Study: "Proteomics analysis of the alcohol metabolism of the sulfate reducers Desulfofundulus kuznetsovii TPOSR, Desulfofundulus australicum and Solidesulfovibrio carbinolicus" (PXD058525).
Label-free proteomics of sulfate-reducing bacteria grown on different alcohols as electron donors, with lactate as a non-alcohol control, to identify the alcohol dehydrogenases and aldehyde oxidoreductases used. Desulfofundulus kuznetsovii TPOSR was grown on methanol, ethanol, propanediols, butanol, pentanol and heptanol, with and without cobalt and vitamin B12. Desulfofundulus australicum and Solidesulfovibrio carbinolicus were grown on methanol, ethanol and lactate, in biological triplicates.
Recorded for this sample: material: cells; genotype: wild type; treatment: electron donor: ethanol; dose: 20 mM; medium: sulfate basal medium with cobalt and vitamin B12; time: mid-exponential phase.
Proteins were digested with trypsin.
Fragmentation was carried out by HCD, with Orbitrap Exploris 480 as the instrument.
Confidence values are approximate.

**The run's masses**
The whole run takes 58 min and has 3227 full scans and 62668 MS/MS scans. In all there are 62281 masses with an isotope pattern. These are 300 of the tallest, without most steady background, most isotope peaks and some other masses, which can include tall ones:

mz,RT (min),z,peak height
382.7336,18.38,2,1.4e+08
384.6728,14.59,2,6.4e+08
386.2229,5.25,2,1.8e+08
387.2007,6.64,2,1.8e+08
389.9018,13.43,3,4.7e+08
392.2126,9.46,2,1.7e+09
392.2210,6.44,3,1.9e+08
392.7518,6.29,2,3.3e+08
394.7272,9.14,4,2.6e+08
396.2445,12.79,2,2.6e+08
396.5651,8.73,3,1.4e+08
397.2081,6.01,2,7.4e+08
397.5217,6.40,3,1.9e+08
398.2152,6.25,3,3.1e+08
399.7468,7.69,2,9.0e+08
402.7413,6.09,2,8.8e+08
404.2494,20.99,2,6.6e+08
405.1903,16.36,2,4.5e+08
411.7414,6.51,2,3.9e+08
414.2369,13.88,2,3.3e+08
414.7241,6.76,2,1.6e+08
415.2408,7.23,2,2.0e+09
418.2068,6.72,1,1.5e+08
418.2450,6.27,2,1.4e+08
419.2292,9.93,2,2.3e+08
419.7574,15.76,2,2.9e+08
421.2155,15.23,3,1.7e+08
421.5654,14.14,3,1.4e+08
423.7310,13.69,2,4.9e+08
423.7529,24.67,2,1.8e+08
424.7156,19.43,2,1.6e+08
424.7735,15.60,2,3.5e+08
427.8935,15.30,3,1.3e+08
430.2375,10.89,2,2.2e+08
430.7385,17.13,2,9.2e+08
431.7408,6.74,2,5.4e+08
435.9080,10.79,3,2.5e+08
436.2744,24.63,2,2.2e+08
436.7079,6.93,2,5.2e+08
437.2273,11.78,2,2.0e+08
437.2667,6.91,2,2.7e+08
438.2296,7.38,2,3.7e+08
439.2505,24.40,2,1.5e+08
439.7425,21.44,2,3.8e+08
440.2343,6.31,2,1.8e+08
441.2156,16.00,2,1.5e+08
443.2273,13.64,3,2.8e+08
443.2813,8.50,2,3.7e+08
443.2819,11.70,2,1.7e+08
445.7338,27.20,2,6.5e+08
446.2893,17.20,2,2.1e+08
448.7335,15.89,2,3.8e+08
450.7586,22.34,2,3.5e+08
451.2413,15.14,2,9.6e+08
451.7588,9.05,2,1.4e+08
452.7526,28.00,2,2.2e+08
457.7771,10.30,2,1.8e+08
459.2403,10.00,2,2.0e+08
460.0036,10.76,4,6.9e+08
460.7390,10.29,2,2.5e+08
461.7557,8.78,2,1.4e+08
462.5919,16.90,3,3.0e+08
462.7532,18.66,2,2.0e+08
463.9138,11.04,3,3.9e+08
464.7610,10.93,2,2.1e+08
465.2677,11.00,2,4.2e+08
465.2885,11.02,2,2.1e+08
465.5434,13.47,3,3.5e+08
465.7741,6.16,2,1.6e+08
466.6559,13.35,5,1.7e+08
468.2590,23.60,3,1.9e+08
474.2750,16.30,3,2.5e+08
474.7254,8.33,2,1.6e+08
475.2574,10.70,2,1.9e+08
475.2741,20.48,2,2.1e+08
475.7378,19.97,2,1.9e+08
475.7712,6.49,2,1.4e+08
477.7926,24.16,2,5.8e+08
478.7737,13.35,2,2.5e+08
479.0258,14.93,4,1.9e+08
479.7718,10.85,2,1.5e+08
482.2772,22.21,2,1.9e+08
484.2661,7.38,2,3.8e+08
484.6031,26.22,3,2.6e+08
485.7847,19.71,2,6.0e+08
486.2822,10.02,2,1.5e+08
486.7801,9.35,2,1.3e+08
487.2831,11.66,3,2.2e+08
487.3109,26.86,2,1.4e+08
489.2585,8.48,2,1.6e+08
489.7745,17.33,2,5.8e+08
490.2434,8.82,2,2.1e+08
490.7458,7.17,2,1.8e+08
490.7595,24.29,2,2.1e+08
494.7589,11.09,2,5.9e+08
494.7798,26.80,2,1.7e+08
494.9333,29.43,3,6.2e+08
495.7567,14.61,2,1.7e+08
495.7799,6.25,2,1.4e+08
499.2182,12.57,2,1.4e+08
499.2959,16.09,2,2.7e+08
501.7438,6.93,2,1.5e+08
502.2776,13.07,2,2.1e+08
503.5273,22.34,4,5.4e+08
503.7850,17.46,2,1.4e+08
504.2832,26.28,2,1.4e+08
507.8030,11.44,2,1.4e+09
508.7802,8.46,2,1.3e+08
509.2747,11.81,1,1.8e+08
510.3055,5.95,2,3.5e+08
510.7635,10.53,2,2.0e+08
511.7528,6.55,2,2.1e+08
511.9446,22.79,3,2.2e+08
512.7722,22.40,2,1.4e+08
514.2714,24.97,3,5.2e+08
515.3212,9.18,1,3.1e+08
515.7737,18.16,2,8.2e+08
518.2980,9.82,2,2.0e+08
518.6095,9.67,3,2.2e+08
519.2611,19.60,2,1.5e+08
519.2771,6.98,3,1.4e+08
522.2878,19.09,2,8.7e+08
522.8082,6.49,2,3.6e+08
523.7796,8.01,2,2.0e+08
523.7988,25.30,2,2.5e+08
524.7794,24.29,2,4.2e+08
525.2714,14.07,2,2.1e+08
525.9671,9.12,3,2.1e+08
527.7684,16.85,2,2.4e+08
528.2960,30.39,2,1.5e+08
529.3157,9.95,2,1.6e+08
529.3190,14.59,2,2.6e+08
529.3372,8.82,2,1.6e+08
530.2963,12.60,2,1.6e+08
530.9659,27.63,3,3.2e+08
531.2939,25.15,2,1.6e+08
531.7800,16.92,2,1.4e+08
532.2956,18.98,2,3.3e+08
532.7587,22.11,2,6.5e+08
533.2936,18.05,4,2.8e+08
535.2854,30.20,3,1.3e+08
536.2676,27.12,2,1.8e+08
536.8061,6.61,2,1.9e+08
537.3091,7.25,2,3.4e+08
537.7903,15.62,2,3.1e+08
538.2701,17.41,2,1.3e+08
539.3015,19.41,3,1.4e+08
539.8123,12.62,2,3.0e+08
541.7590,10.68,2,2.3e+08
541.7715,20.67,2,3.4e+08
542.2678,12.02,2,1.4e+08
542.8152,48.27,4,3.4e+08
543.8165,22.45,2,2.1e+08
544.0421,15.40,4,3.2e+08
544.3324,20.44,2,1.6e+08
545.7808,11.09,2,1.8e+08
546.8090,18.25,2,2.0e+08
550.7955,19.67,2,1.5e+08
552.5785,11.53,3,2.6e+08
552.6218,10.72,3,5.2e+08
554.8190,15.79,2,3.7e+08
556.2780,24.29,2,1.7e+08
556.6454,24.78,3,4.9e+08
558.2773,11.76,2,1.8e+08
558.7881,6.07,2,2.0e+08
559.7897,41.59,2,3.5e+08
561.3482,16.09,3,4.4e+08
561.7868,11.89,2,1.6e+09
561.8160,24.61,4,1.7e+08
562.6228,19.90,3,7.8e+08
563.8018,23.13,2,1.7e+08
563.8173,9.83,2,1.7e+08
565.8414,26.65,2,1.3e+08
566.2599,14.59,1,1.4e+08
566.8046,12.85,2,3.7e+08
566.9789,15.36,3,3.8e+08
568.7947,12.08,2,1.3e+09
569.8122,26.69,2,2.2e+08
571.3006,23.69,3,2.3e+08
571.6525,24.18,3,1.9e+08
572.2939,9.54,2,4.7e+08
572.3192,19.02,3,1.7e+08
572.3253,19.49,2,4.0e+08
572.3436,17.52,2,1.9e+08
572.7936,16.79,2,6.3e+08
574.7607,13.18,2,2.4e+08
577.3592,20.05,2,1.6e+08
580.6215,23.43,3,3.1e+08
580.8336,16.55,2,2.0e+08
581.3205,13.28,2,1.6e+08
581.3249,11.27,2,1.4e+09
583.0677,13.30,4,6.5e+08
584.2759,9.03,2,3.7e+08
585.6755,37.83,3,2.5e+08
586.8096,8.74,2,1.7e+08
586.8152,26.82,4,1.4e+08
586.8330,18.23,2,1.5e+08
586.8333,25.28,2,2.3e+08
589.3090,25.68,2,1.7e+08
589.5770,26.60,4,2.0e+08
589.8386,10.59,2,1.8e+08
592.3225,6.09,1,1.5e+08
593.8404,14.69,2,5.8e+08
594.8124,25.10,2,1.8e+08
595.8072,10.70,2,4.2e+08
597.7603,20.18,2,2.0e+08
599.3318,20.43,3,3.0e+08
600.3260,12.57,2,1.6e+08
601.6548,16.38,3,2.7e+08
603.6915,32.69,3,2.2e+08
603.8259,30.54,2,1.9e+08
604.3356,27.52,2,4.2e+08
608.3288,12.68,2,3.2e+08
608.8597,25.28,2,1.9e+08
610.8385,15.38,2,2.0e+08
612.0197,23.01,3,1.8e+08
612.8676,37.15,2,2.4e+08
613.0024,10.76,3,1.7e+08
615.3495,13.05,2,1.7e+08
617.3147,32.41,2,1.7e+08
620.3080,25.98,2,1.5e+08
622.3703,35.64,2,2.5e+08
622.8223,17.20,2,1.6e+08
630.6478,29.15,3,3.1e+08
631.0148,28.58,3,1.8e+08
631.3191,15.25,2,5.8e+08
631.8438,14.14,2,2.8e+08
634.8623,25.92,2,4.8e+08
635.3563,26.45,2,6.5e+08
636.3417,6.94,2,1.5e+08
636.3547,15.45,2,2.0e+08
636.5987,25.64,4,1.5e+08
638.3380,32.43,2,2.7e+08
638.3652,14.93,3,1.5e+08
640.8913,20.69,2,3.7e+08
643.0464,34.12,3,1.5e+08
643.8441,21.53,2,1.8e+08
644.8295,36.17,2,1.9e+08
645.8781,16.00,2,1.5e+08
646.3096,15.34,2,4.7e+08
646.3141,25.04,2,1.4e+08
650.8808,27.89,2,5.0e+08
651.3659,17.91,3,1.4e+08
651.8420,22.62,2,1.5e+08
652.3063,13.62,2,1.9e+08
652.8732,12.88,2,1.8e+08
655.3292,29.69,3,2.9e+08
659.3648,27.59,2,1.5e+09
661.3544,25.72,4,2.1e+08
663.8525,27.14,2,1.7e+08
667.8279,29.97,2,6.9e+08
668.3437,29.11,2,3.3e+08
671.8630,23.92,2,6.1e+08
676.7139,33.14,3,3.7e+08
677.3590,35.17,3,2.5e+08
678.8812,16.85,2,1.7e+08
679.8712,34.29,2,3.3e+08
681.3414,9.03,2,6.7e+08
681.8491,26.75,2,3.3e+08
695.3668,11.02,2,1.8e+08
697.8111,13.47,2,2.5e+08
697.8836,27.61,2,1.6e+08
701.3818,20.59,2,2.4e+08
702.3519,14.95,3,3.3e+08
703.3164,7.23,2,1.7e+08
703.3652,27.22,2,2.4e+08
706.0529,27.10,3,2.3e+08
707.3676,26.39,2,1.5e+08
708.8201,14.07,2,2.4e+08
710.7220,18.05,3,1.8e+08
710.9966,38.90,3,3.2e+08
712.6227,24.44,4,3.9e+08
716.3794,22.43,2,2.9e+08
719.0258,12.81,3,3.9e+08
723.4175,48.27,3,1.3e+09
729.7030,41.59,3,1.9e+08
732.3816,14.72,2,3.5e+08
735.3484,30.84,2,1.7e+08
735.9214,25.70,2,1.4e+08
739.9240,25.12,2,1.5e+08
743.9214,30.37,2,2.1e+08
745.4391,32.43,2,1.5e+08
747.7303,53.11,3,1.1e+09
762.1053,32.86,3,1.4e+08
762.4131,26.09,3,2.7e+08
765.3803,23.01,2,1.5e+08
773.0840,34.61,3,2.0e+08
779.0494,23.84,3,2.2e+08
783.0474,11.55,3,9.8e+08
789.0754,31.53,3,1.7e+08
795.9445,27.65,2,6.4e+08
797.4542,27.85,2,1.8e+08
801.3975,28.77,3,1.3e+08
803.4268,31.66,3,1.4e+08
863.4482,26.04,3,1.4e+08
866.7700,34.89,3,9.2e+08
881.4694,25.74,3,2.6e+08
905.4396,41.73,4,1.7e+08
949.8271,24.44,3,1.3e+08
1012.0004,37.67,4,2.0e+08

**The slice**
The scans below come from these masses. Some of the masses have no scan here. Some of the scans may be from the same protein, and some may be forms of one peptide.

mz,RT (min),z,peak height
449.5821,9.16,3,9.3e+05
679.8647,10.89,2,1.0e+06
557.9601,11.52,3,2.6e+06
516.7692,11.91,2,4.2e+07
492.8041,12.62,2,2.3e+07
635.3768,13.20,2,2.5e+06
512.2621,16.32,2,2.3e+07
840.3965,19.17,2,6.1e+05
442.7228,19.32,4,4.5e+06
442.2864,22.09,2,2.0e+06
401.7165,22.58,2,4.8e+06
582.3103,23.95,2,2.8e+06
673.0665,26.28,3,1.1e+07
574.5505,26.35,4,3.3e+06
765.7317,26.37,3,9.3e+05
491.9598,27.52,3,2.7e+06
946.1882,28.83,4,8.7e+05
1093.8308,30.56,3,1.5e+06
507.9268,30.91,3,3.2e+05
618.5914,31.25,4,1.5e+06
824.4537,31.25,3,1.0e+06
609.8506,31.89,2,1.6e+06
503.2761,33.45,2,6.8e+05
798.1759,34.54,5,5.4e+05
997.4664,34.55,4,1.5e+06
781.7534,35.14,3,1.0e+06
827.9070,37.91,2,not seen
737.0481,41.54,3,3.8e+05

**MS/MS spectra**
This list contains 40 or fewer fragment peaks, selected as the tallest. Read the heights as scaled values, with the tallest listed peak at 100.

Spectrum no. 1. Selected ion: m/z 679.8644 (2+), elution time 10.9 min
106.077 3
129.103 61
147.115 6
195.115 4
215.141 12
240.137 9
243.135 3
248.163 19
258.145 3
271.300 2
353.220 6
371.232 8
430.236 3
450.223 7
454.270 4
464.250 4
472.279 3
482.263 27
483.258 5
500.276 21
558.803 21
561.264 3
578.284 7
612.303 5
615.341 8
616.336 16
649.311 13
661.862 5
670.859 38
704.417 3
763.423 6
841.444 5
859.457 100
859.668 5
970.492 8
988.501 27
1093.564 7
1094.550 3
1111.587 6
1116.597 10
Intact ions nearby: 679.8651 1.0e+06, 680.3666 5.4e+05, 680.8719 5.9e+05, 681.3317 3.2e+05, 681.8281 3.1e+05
Hits:
  ELKEPLAQSDTK, very high, 99%
Annotated peaks: y_1-H2O 129.103, y_1 147.115, a_2 215.141, internal KE-H2O 240.137, b_2 243.135, y_2 248.163, internal KE 258.145, b_3-H2O 353.220, b_3 371.232, y_8^2 430.236, y_4 450.223, a_4 472.279, b_4-H2O 482.263, b_4 500.276, y_10^2 558.803, y_5 578.284, internal PLAQSD 612.303, y_11^2 615.341, precursor-H2O^2 670.859, y_8-H2O 841.444, y_8 859.457, y_9-H2O 970.492, y_9 988.501, b_10-H2O 1093.564, b_10-NH3 1094.550, y_10 1116.597

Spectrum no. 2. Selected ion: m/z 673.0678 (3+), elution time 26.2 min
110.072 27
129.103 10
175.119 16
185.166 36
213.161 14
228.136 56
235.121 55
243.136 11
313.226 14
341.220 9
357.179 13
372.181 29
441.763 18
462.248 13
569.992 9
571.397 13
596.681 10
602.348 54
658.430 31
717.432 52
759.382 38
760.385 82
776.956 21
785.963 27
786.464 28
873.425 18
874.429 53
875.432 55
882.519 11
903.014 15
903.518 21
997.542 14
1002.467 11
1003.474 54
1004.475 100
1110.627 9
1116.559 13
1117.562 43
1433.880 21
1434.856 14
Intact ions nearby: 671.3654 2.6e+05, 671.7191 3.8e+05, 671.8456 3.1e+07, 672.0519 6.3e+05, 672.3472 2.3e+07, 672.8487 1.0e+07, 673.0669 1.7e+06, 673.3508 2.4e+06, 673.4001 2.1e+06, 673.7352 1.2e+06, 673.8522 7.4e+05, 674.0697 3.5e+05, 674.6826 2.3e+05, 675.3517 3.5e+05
Hits:
  VLPHHPLLLDSHSLGLIR, very high, 99%
Annotated peaks: imm H 110.072, y_1 175.119, a_2 185.166, b_2 213.161, internal PHH 372.181, y_8^2 441.763, y_15^3 569.992, y_5 571.397, y_16^3 602.348, y_6 658.430, y_13^2 717.432, y_14-H2O^2 776.956, y_14^2 785.963, y_14^2+i 786.464, y_8 882.519, y_16^2 903.014, y_16^2+i 903.518, y_9 997.542, y_10 1110.627
Another precursor seems to contribute: AGVIENPAEWTR/2 at m/z 671.85, with b_3 228.136, b_4 341.220, y_3 462.248, y_6 759.382, y_7 873.425, y_8 1002.467

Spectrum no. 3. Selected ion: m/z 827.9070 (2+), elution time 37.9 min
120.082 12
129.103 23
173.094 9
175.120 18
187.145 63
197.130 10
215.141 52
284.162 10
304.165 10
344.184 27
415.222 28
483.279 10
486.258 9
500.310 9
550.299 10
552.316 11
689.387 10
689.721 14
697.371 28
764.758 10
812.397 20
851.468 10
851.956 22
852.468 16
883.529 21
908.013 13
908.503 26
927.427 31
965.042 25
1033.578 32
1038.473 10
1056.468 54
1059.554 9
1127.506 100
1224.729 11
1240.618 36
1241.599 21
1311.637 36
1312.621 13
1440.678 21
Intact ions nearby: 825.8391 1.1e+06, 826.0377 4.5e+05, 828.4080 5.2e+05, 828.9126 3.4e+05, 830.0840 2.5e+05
Hits:
  TLEALAEDDFFVER, very high, 99%
Annotated peaks: imm F 120.082, y_1 175.120, a_2 187.145, b_2-H2O 197.130, b_2 215.141, y_2 304.165, b_3 344.184, b_4 415.222, y_4 550.299, y_5 697.371, y_6 812.397, y_7 927.427, y_8 1056.468, y_9 1127.506, y_11 1311.637, y_12 1440.678

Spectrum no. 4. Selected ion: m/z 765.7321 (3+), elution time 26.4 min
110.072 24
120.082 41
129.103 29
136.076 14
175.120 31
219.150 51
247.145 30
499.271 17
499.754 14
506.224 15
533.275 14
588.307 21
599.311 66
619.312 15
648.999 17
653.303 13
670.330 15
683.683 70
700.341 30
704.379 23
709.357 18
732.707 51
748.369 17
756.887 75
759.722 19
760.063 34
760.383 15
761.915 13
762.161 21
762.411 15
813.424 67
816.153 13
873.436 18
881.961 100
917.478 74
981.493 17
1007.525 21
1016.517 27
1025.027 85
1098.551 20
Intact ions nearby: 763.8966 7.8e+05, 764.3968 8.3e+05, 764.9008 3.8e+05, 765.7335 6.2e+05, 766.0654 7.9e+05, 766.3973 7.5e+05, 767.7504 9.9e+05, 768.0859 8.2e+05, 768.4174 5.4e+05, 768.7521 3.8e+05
Hits:
  VFSQAHLISDAELWRTHER, very high, 99%
Annotated peaks: imm H 110.072, imm F 120.082, y_1 175.120, a_2 219.150, b_2 247.145, y_7^2 499.271, b_5 533.275, y_9^2 599.311, b_6-NH3 653.303, b_6 670.330, y_17^3 683.683, y_11^2 700.341, y_18^3 732.707, y_12-NH3^2 748.369, y_12^2 756.887, precursor-H2O^3 759.722, precursor-NH3^3 760.063, y_13^2 813.424, y_14-NH3^2 873.436, y_14^2 881.961, y_15^2 917.478, y_16^2 981.493, y_17-NH3^2 1016.517, y_17^2 1025.027, b_10 1098.551

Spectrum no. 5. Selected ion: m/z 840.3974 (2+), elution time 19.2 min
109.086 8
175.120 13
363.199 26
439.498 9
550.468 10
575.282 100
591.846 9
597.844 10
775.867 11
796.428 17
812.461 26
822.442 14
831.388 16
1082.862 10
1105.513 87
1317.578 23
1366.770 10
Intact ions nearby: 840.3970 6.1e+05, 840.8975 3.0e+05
Hits:
  YLGANWREDPDTSR, low, 60%
  none of these, low, 40%
Annotated peaks: y_1 175.120, y_3 363.199, y_5 575.282, precursor-H2O^2 831.388, b_9 1105.513

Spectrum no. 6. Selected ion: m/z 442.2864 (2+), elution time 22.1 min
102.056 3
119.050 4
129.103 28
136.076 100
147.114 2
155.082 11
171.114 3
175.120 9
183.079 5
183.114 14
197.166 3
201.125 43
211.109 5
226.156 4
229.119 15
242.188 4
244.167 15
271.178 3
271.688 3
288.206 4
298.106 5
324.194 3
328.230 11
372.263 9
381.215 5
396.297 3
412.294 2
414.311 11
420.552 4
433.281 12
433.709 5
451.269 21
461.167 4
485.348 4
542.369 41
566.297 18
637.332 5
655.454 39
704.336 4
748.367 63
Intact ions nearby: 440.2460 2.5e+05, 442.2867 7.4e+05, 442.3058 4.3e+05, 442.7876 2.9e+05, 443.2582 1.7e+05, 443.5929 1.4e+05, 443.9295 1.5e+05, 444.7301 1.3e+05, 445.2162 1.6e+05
Hits:
  EVLGLKPK, very high, 99%
Annotated peaks: a_1 102.056, y_1-H2O 129.103, y_1 147.114, a_2 201.125, b_2-H2O 211.109, y_2-H2O 226.156, b_2 229.119, y_2 244.167, y_5^2 271.688, b_3-H2O 324.194, y_6^2 328.230, y_3 372.263, b_4-H2O 381.215, internal LGLK 412.294, precursor-H2O^2 433.281, y_4 485.348, y_5 542.369, y_6 655.454

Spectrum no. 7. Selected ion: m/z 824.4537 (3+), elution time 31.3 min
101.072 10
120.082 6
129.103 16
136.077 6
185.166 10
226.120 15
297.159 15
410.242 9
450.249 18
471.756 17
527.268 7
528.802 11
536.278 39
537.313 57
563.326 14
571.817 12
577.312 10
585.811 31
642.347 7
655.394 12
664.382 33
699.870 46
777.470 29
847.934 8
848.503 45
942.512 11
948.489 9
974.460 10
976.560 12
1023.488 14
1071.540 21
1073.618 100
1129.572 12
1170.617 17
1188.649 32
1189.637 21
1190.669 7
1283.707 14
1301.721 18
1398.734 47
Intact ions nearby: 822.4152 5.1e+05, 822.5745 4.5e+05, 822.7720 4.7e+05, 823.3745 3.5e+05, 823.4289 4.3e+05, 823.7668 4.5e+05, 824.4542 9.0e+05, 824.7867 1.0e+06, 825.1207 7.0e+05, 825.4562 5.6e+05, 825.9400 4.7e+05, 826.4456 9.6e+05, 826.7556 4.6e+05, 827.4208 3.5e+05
Hits:
  RKELQTADEVLDPQALTIGFAR, very high, 99%
Annotated peaks: imm Q 101.072, imm F 120.082, internal PQ 226.120, internal PQA 297.159, internal PQAL 410.242, y_4 450.249, b_8^2 471.756, b_9-H2O^2 527.268, y_10-NH3^2 528.802, b_9^2 536.278, y_10^2 537.313, y_5 563.326, b_10^2 585.811, b_11^2 642.347, b_5 655.394, y_6 664.382, b_12^2 699.870, y_7 777.470, b_15^2 847.934, y_8 848.503, b_8 942.512, y_9 976.560, b_9 1071.540, y_10 1073.618, b_10 1170.617, y_11 1188.649, b_11 1283.707, y_12 1301.721, b_12 1398.734

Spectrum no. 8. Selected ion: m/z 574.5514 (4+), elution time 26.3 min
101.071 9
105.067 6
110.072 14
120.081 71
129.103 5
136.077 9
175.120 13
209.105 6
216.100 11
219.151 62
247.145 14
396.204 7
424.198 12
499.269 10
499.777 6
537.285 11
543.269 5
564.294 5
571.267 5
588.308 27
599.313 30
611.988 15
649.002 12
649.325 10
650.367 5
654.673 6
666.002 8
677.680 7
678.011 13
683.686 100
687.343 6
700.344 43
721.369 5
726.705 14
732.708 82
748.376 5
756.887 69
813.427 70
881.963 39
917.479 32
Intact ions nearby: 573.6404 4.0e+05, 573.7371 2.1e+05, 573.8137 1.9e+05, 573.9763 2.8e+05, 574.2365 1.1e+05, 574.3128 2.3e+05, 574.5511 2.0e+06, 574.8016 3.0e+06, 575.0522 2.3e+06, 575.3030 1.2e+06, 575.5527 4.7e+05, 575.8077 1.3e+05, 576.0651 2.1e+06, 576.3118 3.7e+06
Same neutral mass as scan 4, at another charge and at about the same time. Recurring here: scan 4's y_9^2, y_11^2, y_12^2, y_13^2, y_14^2, y_15^2, y_17^3 and y_18^3.
Hits:
  VFSQAHLISDAELWRTHER, very high, 99%
Annotated peaks: imm Q 101.071, imm H 110.072, imm F 120.081, y_1 175.120, internal AH 209.105, internal SQ 216.100, a_2 219.151, b_2 247.145, y_3-NH3 424.198, y_7^2 499.269, y_14^3 588.308, y_9^2 599.313, y_15^3 611.988, y_16^3 654.673, y_17^3 683.686, y_11^2 700.344, y_18^3 732.708, y_12-NH3^2 748.376, y_12^2 756.887, y_13^2 813.427, y_14^2 881.963, y_15^2 917.479

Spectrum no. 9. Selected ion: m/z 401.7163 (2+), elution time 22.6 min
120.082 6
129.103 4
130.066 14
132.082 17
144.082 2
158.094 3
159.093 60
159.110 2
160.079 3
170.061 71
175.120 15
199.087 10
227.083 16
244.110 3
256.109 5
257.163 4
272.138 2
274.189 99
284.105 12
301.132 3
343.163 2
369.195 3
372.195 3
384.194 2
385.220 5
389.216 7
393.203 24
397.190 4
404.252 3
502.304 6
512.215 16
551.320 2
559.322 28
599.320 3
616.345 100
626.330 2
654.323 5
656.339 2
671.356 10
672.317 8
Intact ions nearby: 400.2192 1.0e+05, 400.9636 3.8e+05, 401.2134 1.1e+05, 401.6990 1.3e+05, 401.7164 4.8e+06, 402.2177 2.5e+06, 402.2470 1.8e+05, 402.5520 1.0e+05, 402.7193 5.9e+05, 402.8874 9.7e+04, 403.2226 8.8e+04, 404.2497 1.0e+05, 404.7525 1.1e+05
Hits:
  WGGLDVR, very high, 99%
Annotated peaks: y_1-NH3 158.094, imm W 159.093, y_1 175.120, b_2 244.110, y_2-NH3 257.163, y_2 274.189, b_3 301.132, internal GGLD 343.163, y_3-NH3 372.195, y_3 389.216, precursor-NH3^2 393.203, y_4 502.304, y_5 559.322, y_6-NH3 599.320, y_6 616.345
Another precursor seems to contribute: DRLPGDFSGLK/3 at m/z 402.22, with b_2 272.138, b_3 385.220, y_4 404.252, y_5 551.320, b_6 654.323

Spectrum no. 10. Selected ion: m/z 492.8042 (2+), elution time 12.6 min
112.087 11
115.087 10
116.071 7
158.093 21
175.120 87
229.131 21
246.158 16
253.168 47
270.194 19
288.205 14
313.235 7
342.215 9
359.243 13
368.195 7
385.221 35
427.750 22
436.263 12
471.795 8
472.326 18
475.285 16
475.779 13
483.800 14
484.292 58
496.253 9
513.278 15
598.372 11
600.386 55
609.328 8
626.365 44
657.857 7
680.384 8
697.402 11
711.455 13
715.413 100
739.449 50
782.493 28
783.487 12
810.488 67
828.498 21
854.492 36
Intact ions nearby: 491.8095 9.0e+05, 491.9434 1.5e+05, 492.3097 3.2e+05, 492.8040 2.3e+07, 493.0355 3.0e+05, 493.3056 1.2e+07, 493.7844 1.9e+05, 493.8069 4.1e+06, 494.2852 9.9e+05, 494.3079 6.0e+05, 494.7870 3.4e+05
Hits:
  LRDQLLAR, very high, 99%
Annotated peaks: imm R-NH3 112.087, y_1-NH3 158.093, y_1 175.120, y_2-NH3 229.131, y_2 246.158, b_2-NH3 253.168, b_2 270.194, y_3-NH3 342.215, y_3 359.243, b_3-NH3 368.195, b_3 385.221, y_7-NH3^2 427.750, y_7^2 436.263, y_4 472.326, precursor-H2O^2 483.800, precursor-NH3^2 484.292, b_4-NH3 496.253, b_4 513.278, a_5 598.372, y_5 600.386, b_5 626.365, y_6-H2O 697.402, a_6 711.455, y_6 715.413, b_6 739.449, a_7 782.493, b_7 810.488, y_7-NH3 854.492

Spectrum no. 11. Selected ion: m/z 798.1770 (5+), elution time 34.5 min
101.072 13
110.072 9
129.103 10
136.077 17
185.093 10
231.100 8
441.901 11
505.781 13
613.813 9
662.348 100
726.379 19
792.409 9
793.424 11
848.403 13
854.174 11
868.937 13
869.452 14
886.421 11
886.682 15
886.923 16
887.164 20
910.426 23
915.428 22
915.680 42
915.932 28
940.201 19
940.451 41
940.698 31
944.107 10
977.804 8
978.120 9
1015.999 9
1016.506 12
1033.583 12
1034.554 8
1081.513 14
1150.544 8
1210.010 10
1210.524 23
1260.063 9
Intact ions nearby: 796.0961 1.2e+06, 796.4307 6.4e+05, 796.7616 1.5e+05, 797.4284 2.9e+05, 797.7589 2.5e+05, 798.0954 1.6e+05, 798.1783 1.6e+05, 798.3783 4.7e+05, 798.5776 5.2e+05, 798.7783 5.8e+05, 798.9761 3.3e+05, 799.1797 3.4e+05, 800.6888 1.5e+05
Hits:
  ETVDMRPVETTADGWHMYMGEVQPSEAGRFGFTVR, high, 90%
Annotated peaks: imm Q 101.072, imm H 110.072, imm Y 136.077, b_2 231.100, y_12^3 441.901, y_9^2 505.781, y_11^2 613.813, y_12^2 662.348, y_13^2 726.379, y_16^2 868.937, y_23^3 886.421, y_18^2 1015.999, y_18^2+i 1016.506, y_19^2 1081.513, b_21-H2O^2 1210.010, b_21-NH3^2 1210.524, b_22-NH3^2 1260.063

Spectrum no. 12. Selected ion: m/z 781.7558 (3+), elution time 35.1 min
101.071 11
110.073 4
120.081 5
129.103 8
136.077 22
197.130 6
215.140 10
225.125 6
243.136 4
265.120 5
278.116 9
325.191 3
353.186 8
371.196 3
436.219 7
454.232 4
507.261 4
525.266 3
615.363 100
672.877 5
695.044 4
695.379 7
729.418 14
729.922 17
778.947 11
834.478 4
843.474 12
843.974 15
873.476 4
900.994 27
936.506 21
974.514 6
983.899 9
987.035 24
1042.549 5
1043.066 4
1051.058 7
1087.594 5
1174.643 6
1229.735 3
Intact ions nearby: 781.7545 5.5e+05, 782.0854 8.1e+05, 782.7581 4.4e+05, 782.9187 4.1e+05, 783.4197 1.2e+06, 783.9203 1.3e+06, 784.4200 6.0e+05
Hits:
  ELQTADEVLDPQALTIGFARR, high, 90%
Annotated peaks: imm Q 101.071, imm F 120.081, a_2 215.140, b_2-H2O 225.125, b_2 243.136, b_3-H2O 353.186, b_3 371.196, b_4-H2O 454.232, b_5-H2O 525.266, y_11^2 615.363, y_12^2 672.877, y_13^2 729.418, y_13^2+i 729.922, y_14^2 778.947, y_15-H2O^2 834.478, y_15^2 843.474, y_15^2+i 843.974, y_16^2 900.994, y_17^2 936.506, y_18^2 987.035, y_19-NH3^2 1042.549, y_19^2 1051.058, y_11 1229.735

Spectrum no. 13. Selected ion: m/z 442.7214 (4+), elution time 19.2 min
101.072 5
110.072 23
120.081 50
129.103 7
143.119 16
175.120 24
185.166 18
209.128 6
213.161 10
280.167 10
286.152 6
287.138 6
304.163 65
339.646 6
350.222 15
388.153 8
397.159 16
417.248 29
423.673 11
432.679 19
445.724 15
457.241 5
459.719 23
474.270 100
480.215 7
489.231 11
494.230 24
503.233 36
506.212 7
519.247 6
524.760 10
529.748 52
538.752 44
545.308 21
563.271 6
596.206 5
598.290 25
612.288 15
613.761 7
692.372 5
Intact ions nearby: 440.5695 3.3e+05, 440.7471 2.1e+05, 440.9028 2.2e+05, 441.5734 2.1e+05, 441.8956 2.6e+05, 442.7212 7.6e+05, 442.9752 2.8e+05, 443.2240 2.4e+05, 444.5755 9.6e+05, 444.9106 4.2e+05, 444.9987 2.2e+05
Hits:
  VIHMNEGHSAFAGLER, very high, 99%
Annotated peaks: imm H 110.072, imm F 120.081, y_1 175.120, a_2 185.166, y_3^2 209.128, b_2 213.161, y_2-H2O 286.152, y_2-NH3 287.138, y_2 304.163, b_3 350.222, y_3 417.248, y_4-NH3 457.241, b_8^2 459.719, y_4 474.270, b_9-H2O^2 494.230, b_9^2 503.233, y_14^3 519.247, b_10-H2O^2 529.748, b_10^2 538.752, y_5 545.308, b_11^2 612.288, y_6 692.372

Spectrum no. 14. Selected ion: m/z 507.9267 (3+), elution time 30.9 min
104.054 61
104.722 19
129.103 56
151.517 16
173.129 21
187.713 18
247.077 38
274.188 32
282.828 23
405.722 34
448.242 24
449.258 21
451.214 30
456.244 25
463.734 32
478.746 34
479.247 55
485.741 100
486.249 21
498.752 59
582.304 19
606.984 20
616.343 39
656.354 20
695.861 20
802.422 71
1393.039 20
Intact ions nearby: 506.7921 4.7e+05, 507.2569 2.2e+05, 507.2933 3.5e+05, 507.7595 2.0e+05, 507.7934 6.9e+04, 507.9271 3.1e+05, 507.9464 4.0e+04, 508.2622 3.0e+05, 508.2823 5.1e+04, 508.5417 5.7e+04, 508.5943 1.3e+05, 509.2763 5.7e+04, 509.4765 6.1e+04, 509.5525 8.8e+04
Hits:
  MDIMTKWGGLDVR, high, 90%
Annotated peaks: imm M 104.054, b_2 247.077, y_2 274.188, y_6 616.343, y_12^2 695.861, y_7 802.422

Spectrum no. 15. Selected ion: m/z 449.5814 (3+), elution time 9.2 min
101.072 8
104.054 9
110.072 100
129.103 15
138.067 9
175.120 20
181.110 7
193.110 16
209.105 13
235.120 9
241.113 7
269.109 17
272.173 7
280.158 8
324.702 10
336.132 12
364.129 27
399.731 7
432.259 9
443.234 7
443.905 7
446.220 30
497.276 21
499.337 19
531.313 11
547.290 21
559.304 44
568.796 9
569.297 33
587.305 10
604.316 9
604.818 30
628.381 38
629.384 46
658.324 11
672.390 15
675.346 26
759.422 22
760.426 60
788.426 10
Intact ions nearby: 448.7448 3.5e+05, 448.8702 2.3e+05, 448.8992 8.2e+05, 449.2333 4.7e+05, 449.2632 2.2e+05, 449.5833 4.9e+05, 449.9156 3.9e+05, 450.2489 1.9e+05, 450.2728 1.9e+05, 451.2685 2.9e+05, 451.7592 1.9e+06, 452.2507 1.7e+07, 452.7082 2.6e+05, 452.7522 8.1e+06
Hits:
  RASMLLQDKER, very high, 99%
Annotated peaks: imm Q 101.072, imm M 104.054, y_1 175.120, b_5^2 280.158, y_3 432.259, precursor-NH3^3 443.905, b_4 446.220, a_5 531.313, y_4 547.290, b_5 559.304, y_10-NH3^2 587.305, y_5-NH3 658.324, b_6 672.390, y_5 675.346, y_6 788.426

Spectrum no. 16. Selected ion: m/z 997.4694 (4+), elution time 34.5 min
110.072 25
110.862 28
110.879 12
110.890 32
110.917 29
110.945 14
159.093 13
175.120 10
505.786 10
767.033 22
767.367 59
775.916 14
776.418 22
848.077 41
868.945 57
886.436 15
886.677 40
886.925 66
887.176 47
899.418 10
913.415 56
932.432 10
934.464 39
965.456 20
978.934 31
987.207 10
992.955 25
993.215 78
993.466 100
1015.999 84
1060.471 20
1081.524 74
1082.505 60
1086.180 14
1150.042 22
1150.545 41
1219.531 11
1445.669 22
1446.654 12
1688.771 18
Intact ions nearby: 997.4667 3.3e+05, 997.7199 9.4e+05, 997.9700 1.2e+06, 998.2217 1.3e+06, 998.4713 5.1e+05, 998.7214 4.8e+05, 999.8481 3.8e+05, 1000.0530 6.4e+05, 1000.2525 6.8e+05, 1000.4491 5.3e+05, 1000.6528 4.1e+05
Same neutral mass as scan 11, at another charge and at about the same time. Shared peaks include that scan's y_9^2, y_16^2, y_18^2 and y_19^2.
Hits:
  ETVDMRPVETTADGWHMYMGEVQPSEAGRFGFTVR, high, 90%
Annotated peaks: imm H 110.072, imm W 159.093, y_1 175.120, y_9^2 505.786, y_20^3 767.033, y_20^3+i 767.367, y_14^2 775.916, y_14^2+i 776.418, y_22^3 848.077, y_16^2 868.945, b_16^2 913.415, y_17^2 934.464, b_17^2 978.934, precursor-H2O^4 992.955, precursor-NH3^4 993.215, precursor-NH3^4+i 993.466, y_18^2 1015.999, b_18^2 1060.471, y_19^2 1081.524, y_20^2 1150.042, y_20^2+i 1150.545, b_13 1445.669, b_15 1688.771

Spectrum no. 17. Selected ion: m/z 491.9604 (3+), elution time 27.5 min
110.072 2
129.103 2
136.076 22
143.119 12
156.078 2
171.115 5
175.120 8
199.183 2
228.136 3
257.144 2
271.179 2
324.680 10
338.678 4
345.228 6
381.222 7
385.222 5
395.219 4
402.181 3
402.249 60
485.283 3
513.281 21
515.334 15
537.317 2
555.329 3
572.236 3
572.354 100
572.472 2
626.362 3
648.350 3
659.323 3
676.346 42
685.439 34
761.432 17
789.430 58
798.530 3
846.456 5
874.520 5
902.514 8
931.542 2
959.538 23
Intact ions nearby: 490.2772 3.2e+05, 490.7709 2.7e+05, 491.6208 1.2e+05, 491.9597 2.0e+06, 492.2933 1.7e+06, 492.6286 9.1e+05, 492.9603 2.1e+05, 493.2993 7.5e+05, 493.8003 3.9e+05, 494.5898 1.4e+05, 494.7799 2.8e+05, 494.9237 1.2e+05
Hits:
  VRQEYLLGIGGIR, very high, 99%
Annotated peaks: imm Y 136.076, internal LG-CO 143.119, internal LG 171.115, y_1 175.120, internal GIG 228.136, b_4^2 257.144, y_2-NH3 271.179, b_5^2 338.678, y_3 345.228, y_4-NH3 385.222, b_6^2 395.219, y_4 402.249, a_4 485.283, b_4 513.281, y_5 515.334, y_6-NH3 555.329, y_6 572.354, a_5 648.350, b_5-NH3 659.323, b_5 676.346, y_7 685.439, a_6 761.432, b_6 789.430, y_8 798.530, a_7 874.520, b_7 902.514, a_8 931.542, b_8 959.538

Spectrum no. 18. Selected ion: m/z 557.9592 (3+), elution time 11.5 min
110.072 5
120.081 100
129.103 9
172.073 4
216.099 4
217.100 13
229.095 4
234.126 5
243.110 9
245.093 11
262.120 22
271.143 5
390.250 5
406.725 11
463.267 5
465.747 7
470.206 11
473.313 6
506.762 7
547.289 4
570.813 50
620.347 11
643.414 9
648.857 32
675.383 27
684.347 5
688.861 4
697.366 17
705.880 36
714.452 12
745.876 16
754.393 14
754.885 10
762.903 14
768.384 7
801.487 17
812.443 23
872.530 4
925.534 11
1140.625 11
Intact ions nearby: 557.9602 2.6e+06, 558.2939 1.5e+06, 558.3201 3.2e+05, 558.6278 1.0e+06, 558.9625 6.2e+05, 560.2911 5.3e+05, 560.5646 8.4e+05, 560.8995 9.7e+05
Hits:
  FNNGVSQLHGEVSRK, very high, 99%
Annotated peaks: imm H 110.072, imm F 120.081, y_1-H2O 129.103, internal NG 172.073, internal SQ 216.099, internal NN 229.095, a_2 234.126, b_2-NH3 245.093, b_2 262.120, internal NGV 271.143, y_3 390.250, y_7^2 406.725, y_8^2 463.267, y_10^2 570.813, y_11^2 620.347, y_12^2 648.857, y_6 675.383, y_13-NH3^2 697.366, y_13^2 705.880, y_14-NH3^2 754.393, y_14^2 762.903, y_7 812.443, y_8 925.534, y_10 1140.625
Another precursor seems to contribute: AGNASAAVVQVK/2 at m/z 557.82, with b_3 243.110, y_4 473.313, y_6 643.414, y_7 714.452, y_8 801.487, y_9 872.530

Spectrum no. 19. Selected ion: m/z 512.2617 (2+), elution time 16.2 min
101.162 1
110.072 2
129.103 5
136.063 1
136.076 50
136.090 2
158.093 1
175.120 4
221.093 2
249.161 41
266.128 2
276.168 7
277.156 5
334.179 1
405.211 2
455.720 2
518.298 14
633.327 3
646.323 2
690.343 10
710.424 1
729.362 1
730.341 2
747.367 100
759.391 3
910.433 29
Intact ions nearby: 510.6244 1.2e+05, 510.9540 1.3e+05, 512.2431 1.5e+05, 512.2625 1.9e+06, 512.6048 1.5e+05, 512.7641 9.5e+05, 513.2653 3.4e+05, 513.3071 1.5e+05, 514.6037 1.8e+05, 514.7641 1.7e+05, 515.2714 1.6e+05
Hits:
  LYGGDLETR, very high, 99%
Annotated peaks: imm Y 136.076, y_1-NH3 158.093, y_1 175.120, internal YG 221.093, a_2 249.161, y_2 276.168, b_2 277.156, b_3 334.179, y_3 405.211, y_8^2 455.720, y_4 518.298, y_5 633.327, y_6 690.343, y_7-H2O 729.362, b_7-H2O 730.341, y_7 747.367, y_8 910.433

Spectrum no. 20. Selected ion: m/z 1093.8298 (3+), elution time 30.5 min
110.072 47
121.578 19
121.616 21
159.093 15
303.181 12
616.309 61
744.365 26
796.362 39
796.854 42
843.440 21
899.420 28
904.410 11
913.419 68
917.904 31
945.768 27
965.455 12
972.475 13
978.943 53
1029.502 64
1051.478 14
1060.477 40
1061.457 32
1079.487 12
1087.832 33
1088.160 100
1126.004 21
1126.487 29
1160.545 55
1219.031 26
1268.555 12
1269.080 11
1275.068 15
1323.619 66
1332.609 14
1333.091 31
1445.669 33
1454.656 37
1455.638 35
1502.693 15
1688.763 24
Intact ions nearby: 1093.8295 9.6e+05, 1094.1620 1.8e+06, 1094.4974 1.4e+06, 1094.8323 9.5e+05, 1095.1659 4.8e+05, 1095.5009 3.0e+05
Against scan 16, the neutral mass is about 707.38 Da lighter. Recurring here: that scan's b_13, b_15, b_16^2, b_17^2 and b_18^2. Shifted by that mass, divided by the ion's charge: that scan's y_20^2 to 796.362 (y_14^2 here).
Hits:
  ETVDMRPVETTADGWHMYMGEVQPSEAGR, high, 90%
Annotated peaks: imm H 110.072, imm W 159.093, y_3 303.181, y_6 616.309, y_7 744.365, y_14^2 796.362, y_8 843.440, b_16-H2O^2 904.410, b_16^2 913.419, y_16^2 917.904, y_9 972.475, b_17^2 978.943, y_10 1029.502, b_18-H2O^2 1051.478, b_18^2 1060.477, y_19^2 1061.457, precursor-H2O^3 1087.832, precursor-NH3^3 1088.160, b_19^2 1126.004, y_11 1160.545, b_21^2 1219.031, b_22^2 1268.555, y_12 1323.619, b_23^2 1332.609, b_13 1445.669, y_13 1454.656, b_14 1502.693, b_15 1688.763

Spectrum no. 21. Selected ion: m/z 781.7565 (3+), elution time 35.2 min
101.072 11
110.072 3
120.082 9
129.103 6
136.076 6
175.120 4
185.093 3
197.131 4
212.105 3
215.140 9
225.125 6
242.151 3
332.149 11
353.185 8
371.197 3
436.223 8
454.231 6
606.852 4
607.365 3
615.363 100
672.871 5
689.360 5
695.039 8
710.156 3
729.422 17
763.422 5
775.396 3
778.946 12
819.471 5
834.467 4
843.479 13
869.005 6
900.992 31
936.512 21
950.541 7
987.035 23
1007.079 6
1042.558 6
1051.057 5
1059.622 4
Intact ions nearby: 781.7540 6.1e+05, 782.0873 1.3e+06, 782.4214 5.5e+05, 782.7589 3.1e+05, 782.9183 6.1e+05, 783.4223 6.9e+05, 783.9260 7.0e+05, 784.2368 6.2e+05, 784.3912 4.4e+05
Same precursor as scan 12 and at about the same time. Shared peaks include that scan's y_12^2, y_13^2, y_14^2, y_15^2, y_16^2, y_17^2, y_18^2 and y_19^2.
Hits:
  ELQTADEVLDPQALTIGFARR, very high, 99%
Annotated peaks: imm Q 101.072, imm F 120.082, y_1 175.120, a_2 215.140, b_2-H2O 225.125, internal LQ 242.151, b_3-H2O 353.185, b_3 371.197, b_4-H2O 454.231, y_11-NH3^2 606.852, y_11^2 615.363, y_12^2 672.871, y_13^2 729.422, y_14^2 778.946, y_15-H2O^2 834.467, y_15^2 843.479, y_16^2 900.992, y_17^2 936.512, y_18^2 987.035, y_19-NH3^2 1042.558, y_19^2 1051.057

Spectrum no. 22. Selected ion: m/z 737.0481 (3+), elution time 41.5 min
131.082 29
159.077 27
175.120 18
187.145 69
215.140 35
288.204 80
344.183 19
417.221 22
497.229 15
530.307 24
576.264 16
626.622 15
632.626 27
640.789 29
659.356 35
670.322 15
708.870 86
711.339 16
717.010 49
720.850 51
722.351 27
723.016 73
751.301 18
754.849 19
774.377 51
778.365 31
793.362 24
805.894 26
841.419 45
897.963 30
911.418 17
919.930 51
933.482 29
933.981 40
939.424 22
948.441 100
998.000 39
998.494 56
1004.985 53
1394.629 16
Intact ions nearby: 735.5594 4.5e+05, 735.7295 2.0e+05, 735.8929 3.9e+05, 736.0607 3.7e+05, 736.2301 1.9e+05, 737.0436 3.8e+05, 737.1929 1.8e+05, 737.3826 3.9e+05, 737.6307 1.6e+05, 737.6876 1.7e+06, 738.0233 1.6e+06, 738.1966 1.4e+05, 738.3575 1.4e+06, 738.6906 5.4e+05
Relative to scan 3, this peptide measures about 554.32 Da heavier. The peaks in common include that scan's b_2, b_3 and y_1.
Hits:
  TLEALAEDDFFVERVADLR, high, 90%
Annotated peaks: y_1 175.120, a_2 187.145, b_2 215.140, y_2 288.204, b_3 344.183, y_13^2 805.894, y_14^2 841.419, y_15^2 897.963, y_16^2 933.482, y_16^2+i 933.981, y_17^2 998.000, y_17^2+i 998.494

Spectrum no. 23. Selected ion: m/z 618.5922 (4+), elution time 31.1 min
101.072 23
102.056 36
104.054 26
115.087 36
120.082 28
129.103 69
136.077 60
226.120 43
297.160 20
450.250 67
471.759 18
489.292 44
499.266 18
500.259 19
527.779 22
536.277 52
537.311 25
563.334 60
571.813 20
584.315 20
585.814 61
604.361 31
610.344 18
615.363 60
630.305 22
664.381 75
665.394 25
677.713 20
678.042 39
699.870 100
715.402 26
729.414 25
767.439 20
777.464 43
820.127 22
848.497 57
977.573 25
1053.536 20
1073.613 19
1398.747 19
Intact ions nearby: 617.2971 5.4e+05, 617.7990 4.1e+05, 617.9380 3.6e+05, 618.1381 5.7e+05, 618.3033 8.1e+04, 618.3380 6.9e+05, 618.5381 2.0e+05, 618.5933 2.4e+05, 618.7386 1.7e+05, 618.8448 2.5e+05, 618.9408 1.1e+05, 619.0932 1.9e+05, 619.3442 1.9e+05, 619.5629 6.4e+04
The same neutral mass as scan 7, at another charge and at about the same time. Recurring here: scan 7's b_12^2, y_4, y_5, y_6, y_7, y_8, y_10 and y_10^2.
Hits:
  RKELQTADEVLDPQALTIGFAR, high, 90%
Annotated peaks: imm Q 101.072, imm E 102.056, imm F 120.082, internal PQ 226.120, internal PQA 297.160, y_4 450.250, b_8^2 471.759, b_13^3 499.266, b_9^2 536.277, y_10^2 537.311, y_5 563.334, b_10^2 585.814, y_6 664.381, b_12^2 699.870, y_7 777.464, y_8 848.497, b_9-H2O 1053.536, y_10 1073.613, b_12 1398.747

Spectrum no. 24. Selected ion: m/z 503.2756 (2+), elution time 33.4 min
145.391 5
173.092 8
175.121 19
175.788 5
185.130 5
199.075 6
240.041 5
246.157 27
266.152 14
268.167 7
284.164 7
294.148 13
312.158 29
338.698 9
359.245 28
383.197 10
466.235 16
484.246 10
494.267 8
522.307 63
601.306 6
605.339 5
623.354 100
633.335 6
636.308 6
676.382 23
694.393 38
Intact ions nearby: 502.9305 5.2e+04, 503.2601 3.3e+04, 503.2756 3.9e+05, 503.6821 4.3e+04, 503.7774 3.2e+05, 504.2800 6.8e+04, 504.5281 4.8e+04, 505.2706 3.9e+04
Hits:
  (-17.03)-QSLATYLAR, very high, 99%
Annotated peaks: internal AT 173.092, y_1 175.121, internal LA 185.130, b_2 199.075, y_2 246.157, a_3 284.164, b_3-H2O 294.148, b_3 312.158, y_6-H2O^2 338.698, y_3 359.245, b_4 383.197, b_5-H2O 466.235, b_5 484.246, precursor-H2O^2 494.267, y_4 522.307, y_5-H2O 605.339, y_5 623.354, y_6-H2O 676.382, y_6 694.393

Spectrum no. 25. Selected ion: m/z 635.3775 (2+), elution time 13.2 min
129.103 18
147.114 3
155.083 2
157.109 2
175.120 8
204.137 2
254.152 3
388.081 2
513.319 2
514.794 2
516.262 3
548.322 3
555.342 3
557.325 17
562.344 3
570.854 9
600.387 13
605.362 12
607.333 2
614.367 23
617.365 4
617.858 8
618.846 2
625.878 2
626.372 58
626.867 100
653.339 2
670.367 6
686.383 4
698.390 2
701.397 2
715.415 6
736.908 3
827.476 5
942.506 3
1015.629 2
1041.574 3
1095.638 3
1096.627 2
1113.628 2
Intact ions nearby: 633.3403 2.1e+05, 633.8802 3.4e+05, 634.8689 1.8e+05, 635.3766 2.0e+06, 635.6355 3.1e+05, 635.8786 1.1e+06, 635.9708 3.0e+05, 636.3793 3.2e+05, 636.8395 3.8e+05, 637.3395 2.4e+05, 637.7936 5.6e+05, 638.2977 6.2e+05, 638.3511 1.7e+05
Relative to scan 10, the neutral mass is about 285.15 Da heavier. The peaks in common include scan 10's y_1, y_5 and y_6. Moved by the same mass: that scan's b_2 to 555.342 (b_4 here), b_3 to 670.367 (b_5 here), b_7 to 1095.638 (b_9 here).
Hits:
  ERLRDQLLAR, moderate, 65%
  none of these, very low, 35%
Annotated peaks: y_1-H2O 157.109, y_1 175.120, b_9^2 548.322, b_4 555.342, y_9-NH3^2 562.344, y_9^2 570.854, y_5 600.387, precursor-H2O^2 626.372, precursor-NH3^2 626.867, b_5-NH3 653.339, b_5 670.367, y_6-NH3 698.390, y_6 715.415, b_9 1095.638

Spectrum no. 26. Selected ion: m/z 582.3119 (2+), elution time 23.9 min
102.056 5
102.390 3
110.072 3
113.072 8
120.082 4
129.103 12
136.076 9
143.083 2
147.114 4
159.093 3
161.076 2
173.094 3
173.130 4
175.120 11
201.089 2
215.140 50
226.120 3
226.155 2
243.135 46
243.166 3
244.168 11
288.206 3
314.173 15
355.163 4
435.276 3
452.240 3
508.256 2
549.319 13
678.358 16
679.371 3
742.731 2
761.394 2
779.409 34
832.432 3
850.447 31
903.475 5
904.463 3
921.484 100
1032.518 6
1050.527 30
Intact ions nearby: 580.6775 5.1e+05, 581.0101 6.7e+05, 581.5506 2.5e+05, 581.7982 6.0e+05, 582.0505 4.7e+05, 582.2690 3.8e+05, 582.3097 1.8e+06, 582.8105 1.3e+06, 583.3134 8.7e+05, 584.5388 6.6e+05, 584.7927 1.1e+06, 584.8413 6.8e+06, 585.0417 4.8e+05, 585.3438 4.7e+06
Hits:
  IEAATENFLR, very high, 99%
Annotated peaks: imm E 102.056, imm F 120.082, internal AA 143.083, internal AT 173.094, y_1 175.120, internal EA 201.089, a_2 215.140, b_2 243.135, y_2 288.206, b_3 314.173, y_3 435.276, y_8-H2O^2 452.240, y_4 549.319, y_5 678.358, y_6-H2O 761.394, y_6 779.409, y_7-H2O 832.432, y_7 850.447, y_8-H2O 903.475, y_8-NH3 904.463, y_8 921.484, y_9-H2O 1032.518, y_9 1050.527

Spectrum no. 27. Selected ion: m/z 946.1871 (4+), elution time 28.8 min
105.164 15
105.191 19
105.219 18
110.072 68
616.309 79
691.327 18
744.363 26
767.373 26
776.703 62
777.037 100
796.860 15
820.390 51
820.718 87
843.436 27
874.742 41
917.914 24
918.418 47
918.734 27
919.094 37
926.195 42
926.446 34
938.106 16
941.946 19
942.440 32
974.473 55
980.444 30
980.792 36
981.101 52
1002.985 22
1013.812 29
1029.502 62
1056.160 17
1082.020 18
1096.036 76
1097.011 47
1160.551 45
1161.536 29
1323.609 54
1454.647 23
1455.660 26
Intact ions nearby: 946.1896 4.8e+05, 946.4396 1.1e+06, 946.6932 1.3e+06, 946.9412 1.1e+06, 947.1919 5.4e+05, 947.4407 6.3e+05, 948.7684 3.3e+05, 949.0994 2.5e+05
Against scan 20, the neutral mass is about 502.25 Da heavier. Shared peaks include that scan's y_6, y_7, y_8, y_10, y_11, y_12, y_13 and y_16^2.
Hits:
  FAQRETVDMRPVETTADGWHMYMGEVQPSEAGR, high, 90%
Annotated peaks: imm H 110.072, y_6 616.309, y_7 744.363, b_20^3 776.703, b_20^3+i 777.037, b_21^3 820.390, b_21^3+i 820.718, y_8 843.436, b_22^3 874.742, y_16^2 917.914, b_23^3 918.418, precursor-NH3^4 941.946, b_17^2 974.473, b_25^3 980.444, b_18^2 1002.985, y_10 1029.502, b_27^3 1056.160, b_19^2 1096.036, y_11 1160.551, y_12 1323.609, y_13 1454.647, y_13+i 1455.660

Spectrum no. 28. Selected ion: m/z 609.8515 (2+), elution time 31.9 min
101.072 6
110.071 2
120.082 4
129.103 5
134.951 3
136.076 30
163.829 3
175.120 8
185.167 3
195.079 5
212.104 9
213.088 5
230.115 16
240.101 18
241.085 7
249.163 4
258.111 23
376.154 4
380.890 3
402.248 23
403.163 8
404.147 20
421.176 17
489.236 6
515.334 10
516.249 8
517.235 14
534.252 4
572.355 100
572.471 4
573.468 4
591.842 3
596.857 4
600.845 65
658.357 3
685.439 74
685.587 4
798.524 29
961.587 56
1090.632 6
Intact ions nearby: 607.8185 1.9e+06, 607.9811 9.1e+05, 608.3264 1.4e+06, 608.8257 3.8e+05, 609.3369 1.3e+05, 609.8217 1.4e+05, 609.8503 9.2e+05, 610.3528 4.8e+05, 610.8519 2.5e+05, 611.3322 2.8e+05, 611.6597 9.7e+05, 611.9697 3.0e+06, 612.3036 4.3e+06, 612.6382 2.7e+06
Relative to scan 17, this peptide measures about 255.17 Da lighter. The peaks in common include scan 17's y_1, y_4, y_5, y_6, y_7 and y_8. Shifted by that mass: scan 17's b_4 to 258.111 (b_2 here), b_5 to 421.176 (b_3 here).
Hits:
  QEYLLGIGGIR, very high, 99%
Annotated peaks: a_1 101.072, imm Y 136.076, y_1 175.120, a_2 230.115, b_2-H2O 240.101, b_2-NH3 241.085, b_2 258.111, y_4 402.248, b_3-H2O 403.163, b_3-NH3 404.147, b_3 421.176, y_5 515.334, b_4-H2O 516.249, b_4-NH3 517.235, y_6 572.355, precursor-H2O^2 600.845, y_7 685.439, y_8 798.524, y_9 961.587, y_10 1090.632

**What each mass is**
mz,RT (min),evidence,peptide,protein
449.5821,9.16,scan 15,RASMLLQDKER,Alpha-glucan phosphorylase (A0A4P6HPV6)
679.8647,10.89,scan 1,ELKEPLAQSDTK,Uncharacterized protein (A0A4P6HLX3)
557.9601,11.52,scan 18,FNNGVSQLHGEVSRK,Alpha-glucan phosphorylase (A0A4P6HPV6)
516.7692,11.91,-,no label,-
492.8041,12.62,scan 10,LRDQLLAR,Alpha-glucan phosphorylase (A0A4P6HPV6)
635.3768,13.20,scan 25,ERLRDQLLAR (uncertain),"Alpha-glucan phosphorylase (A0A4P6HPV6), if the peptide is right"
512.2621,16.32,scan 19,LYGGDLETR,Alpha-glucan phosphorylase (A0A4P6HPV6)
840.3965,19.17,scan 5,YLGANWREDPDTSR (uncertain),"Alpha-glucan phosphorylase (A0A4P6HPV6), if the peptide is right"
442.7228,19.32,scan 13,VIHMNEGHSAFAGLER,Alpha-glucan phosphorylase (A0A4P6HPV6)
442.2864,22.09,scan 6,EVLGLKPK,Alpha-glucan phosphorylase (A0A4P6HPV6)
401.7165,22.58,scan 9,WGGLDVR,Alpha-glucan phosphorylase (A0A4P6HPV6)
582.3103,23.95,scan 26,IEAATENFLR,Uncharacterized protein (A0A4P6HLX3)
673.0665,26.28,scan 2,VLPHHPLLLDSHSLGLIR,Alpha-glucan phosphorylase (A0A4P6HPV6)
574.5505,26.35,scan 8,VFSQAHLISDAELWRTHER,Alpha-glucan phosphorylase (A0A4P6HPV6)
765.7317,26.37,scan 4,VFSQAHLISDAELWRTHER,Alpha-glucan phosphorylase (A0A4P6HPV6)
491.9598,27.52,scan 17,VRQEYLLGIGGIR,Alpha-glucan phosphorylase (A0A4P6HPV6)
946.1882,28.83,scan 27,FAQRETVDMRPVETTADGWHMYMGEVQPSEAGR,Alpha-glucan phosphorylase (A0A4P6HPV6)
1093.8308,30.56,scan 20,ETVDMRPVETTADGWHMYMGEVQPSEAGR,Alpha-glucan phosphorylase (A0A4P6HPV6)
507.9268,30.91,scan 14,MDIMTKWGGLDVR,Alpha-glucan phosphorylase (A0A4P6HPV6)
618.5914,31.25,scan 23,RKELQTADEVLDPQALTIGFAR,Alpha-glucan phosphorylase (A0A4P6HPV6)
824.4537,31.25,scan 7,RKELQTADEVLDPQALTIGFAR,Alpha-glucan phosphorylase (A0A4P6HPV6)
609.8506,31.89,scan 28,QEYLLGIGGIR,Alpha-glucan phosphorylase (A0A4P6HPV6)
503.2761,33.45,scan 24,(-17.03)-QSLATYLAR,Alpha-glucan phosphorylase (A0A4P6HPV6)
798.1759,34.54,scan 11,ETVDMRPVETTADGWHMYMGEVQPSEAGRFGFTVR,Alpha-glucan phosphorylase (A0A4P6HPV6)
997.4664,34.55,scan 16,ETVDMRPVETTADGWHMYMGEVQPSEAGRFGFTVR,Alpha-glucan phosphorylase (A0A4P6HPV6)
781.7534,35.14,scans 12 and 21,ELQTADEVLDPQALTIGFARR,Alpha-glucan phosphorylase (A0A4P6HPV6)
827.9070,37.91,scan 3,TLEALAEDDFFVER,Alpha-glucan phosphorylase (A0A4P6HPV6)
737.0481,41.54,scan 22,TLEALAEDDFFVERVADLR,Alpha-glucan phosphorylase (A0A4P6HPV6)

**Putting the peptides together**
- Scans 1 and 26: 2 peptides of Uncharacterized protein (C3Y92_10350, A0A4P6HLX3, Solidesulfovibrio carbinolicus). These scans cover residues 89-110 of its 118 residues.
- Scans 2, 3, 4, 6, 7, 8, 9, 10, 11, 12, 13, 14, 15, 16, 17, 18, 19, 20, 21, 22, 23, 24, 27 and 28: 20 peptides of Alpha-glucan phosphorylase (C3Y92_19675, A0A4P6HPV6, Solidesulfovibrio carbinolicus). These scans cover residues 65-92, 239-260, 263-286, 374-388, 442-460, 473-480, 484-506, 512-522, 736-748 and 795-851 of its 856 residues. Scans 5 and 25 may belong here too.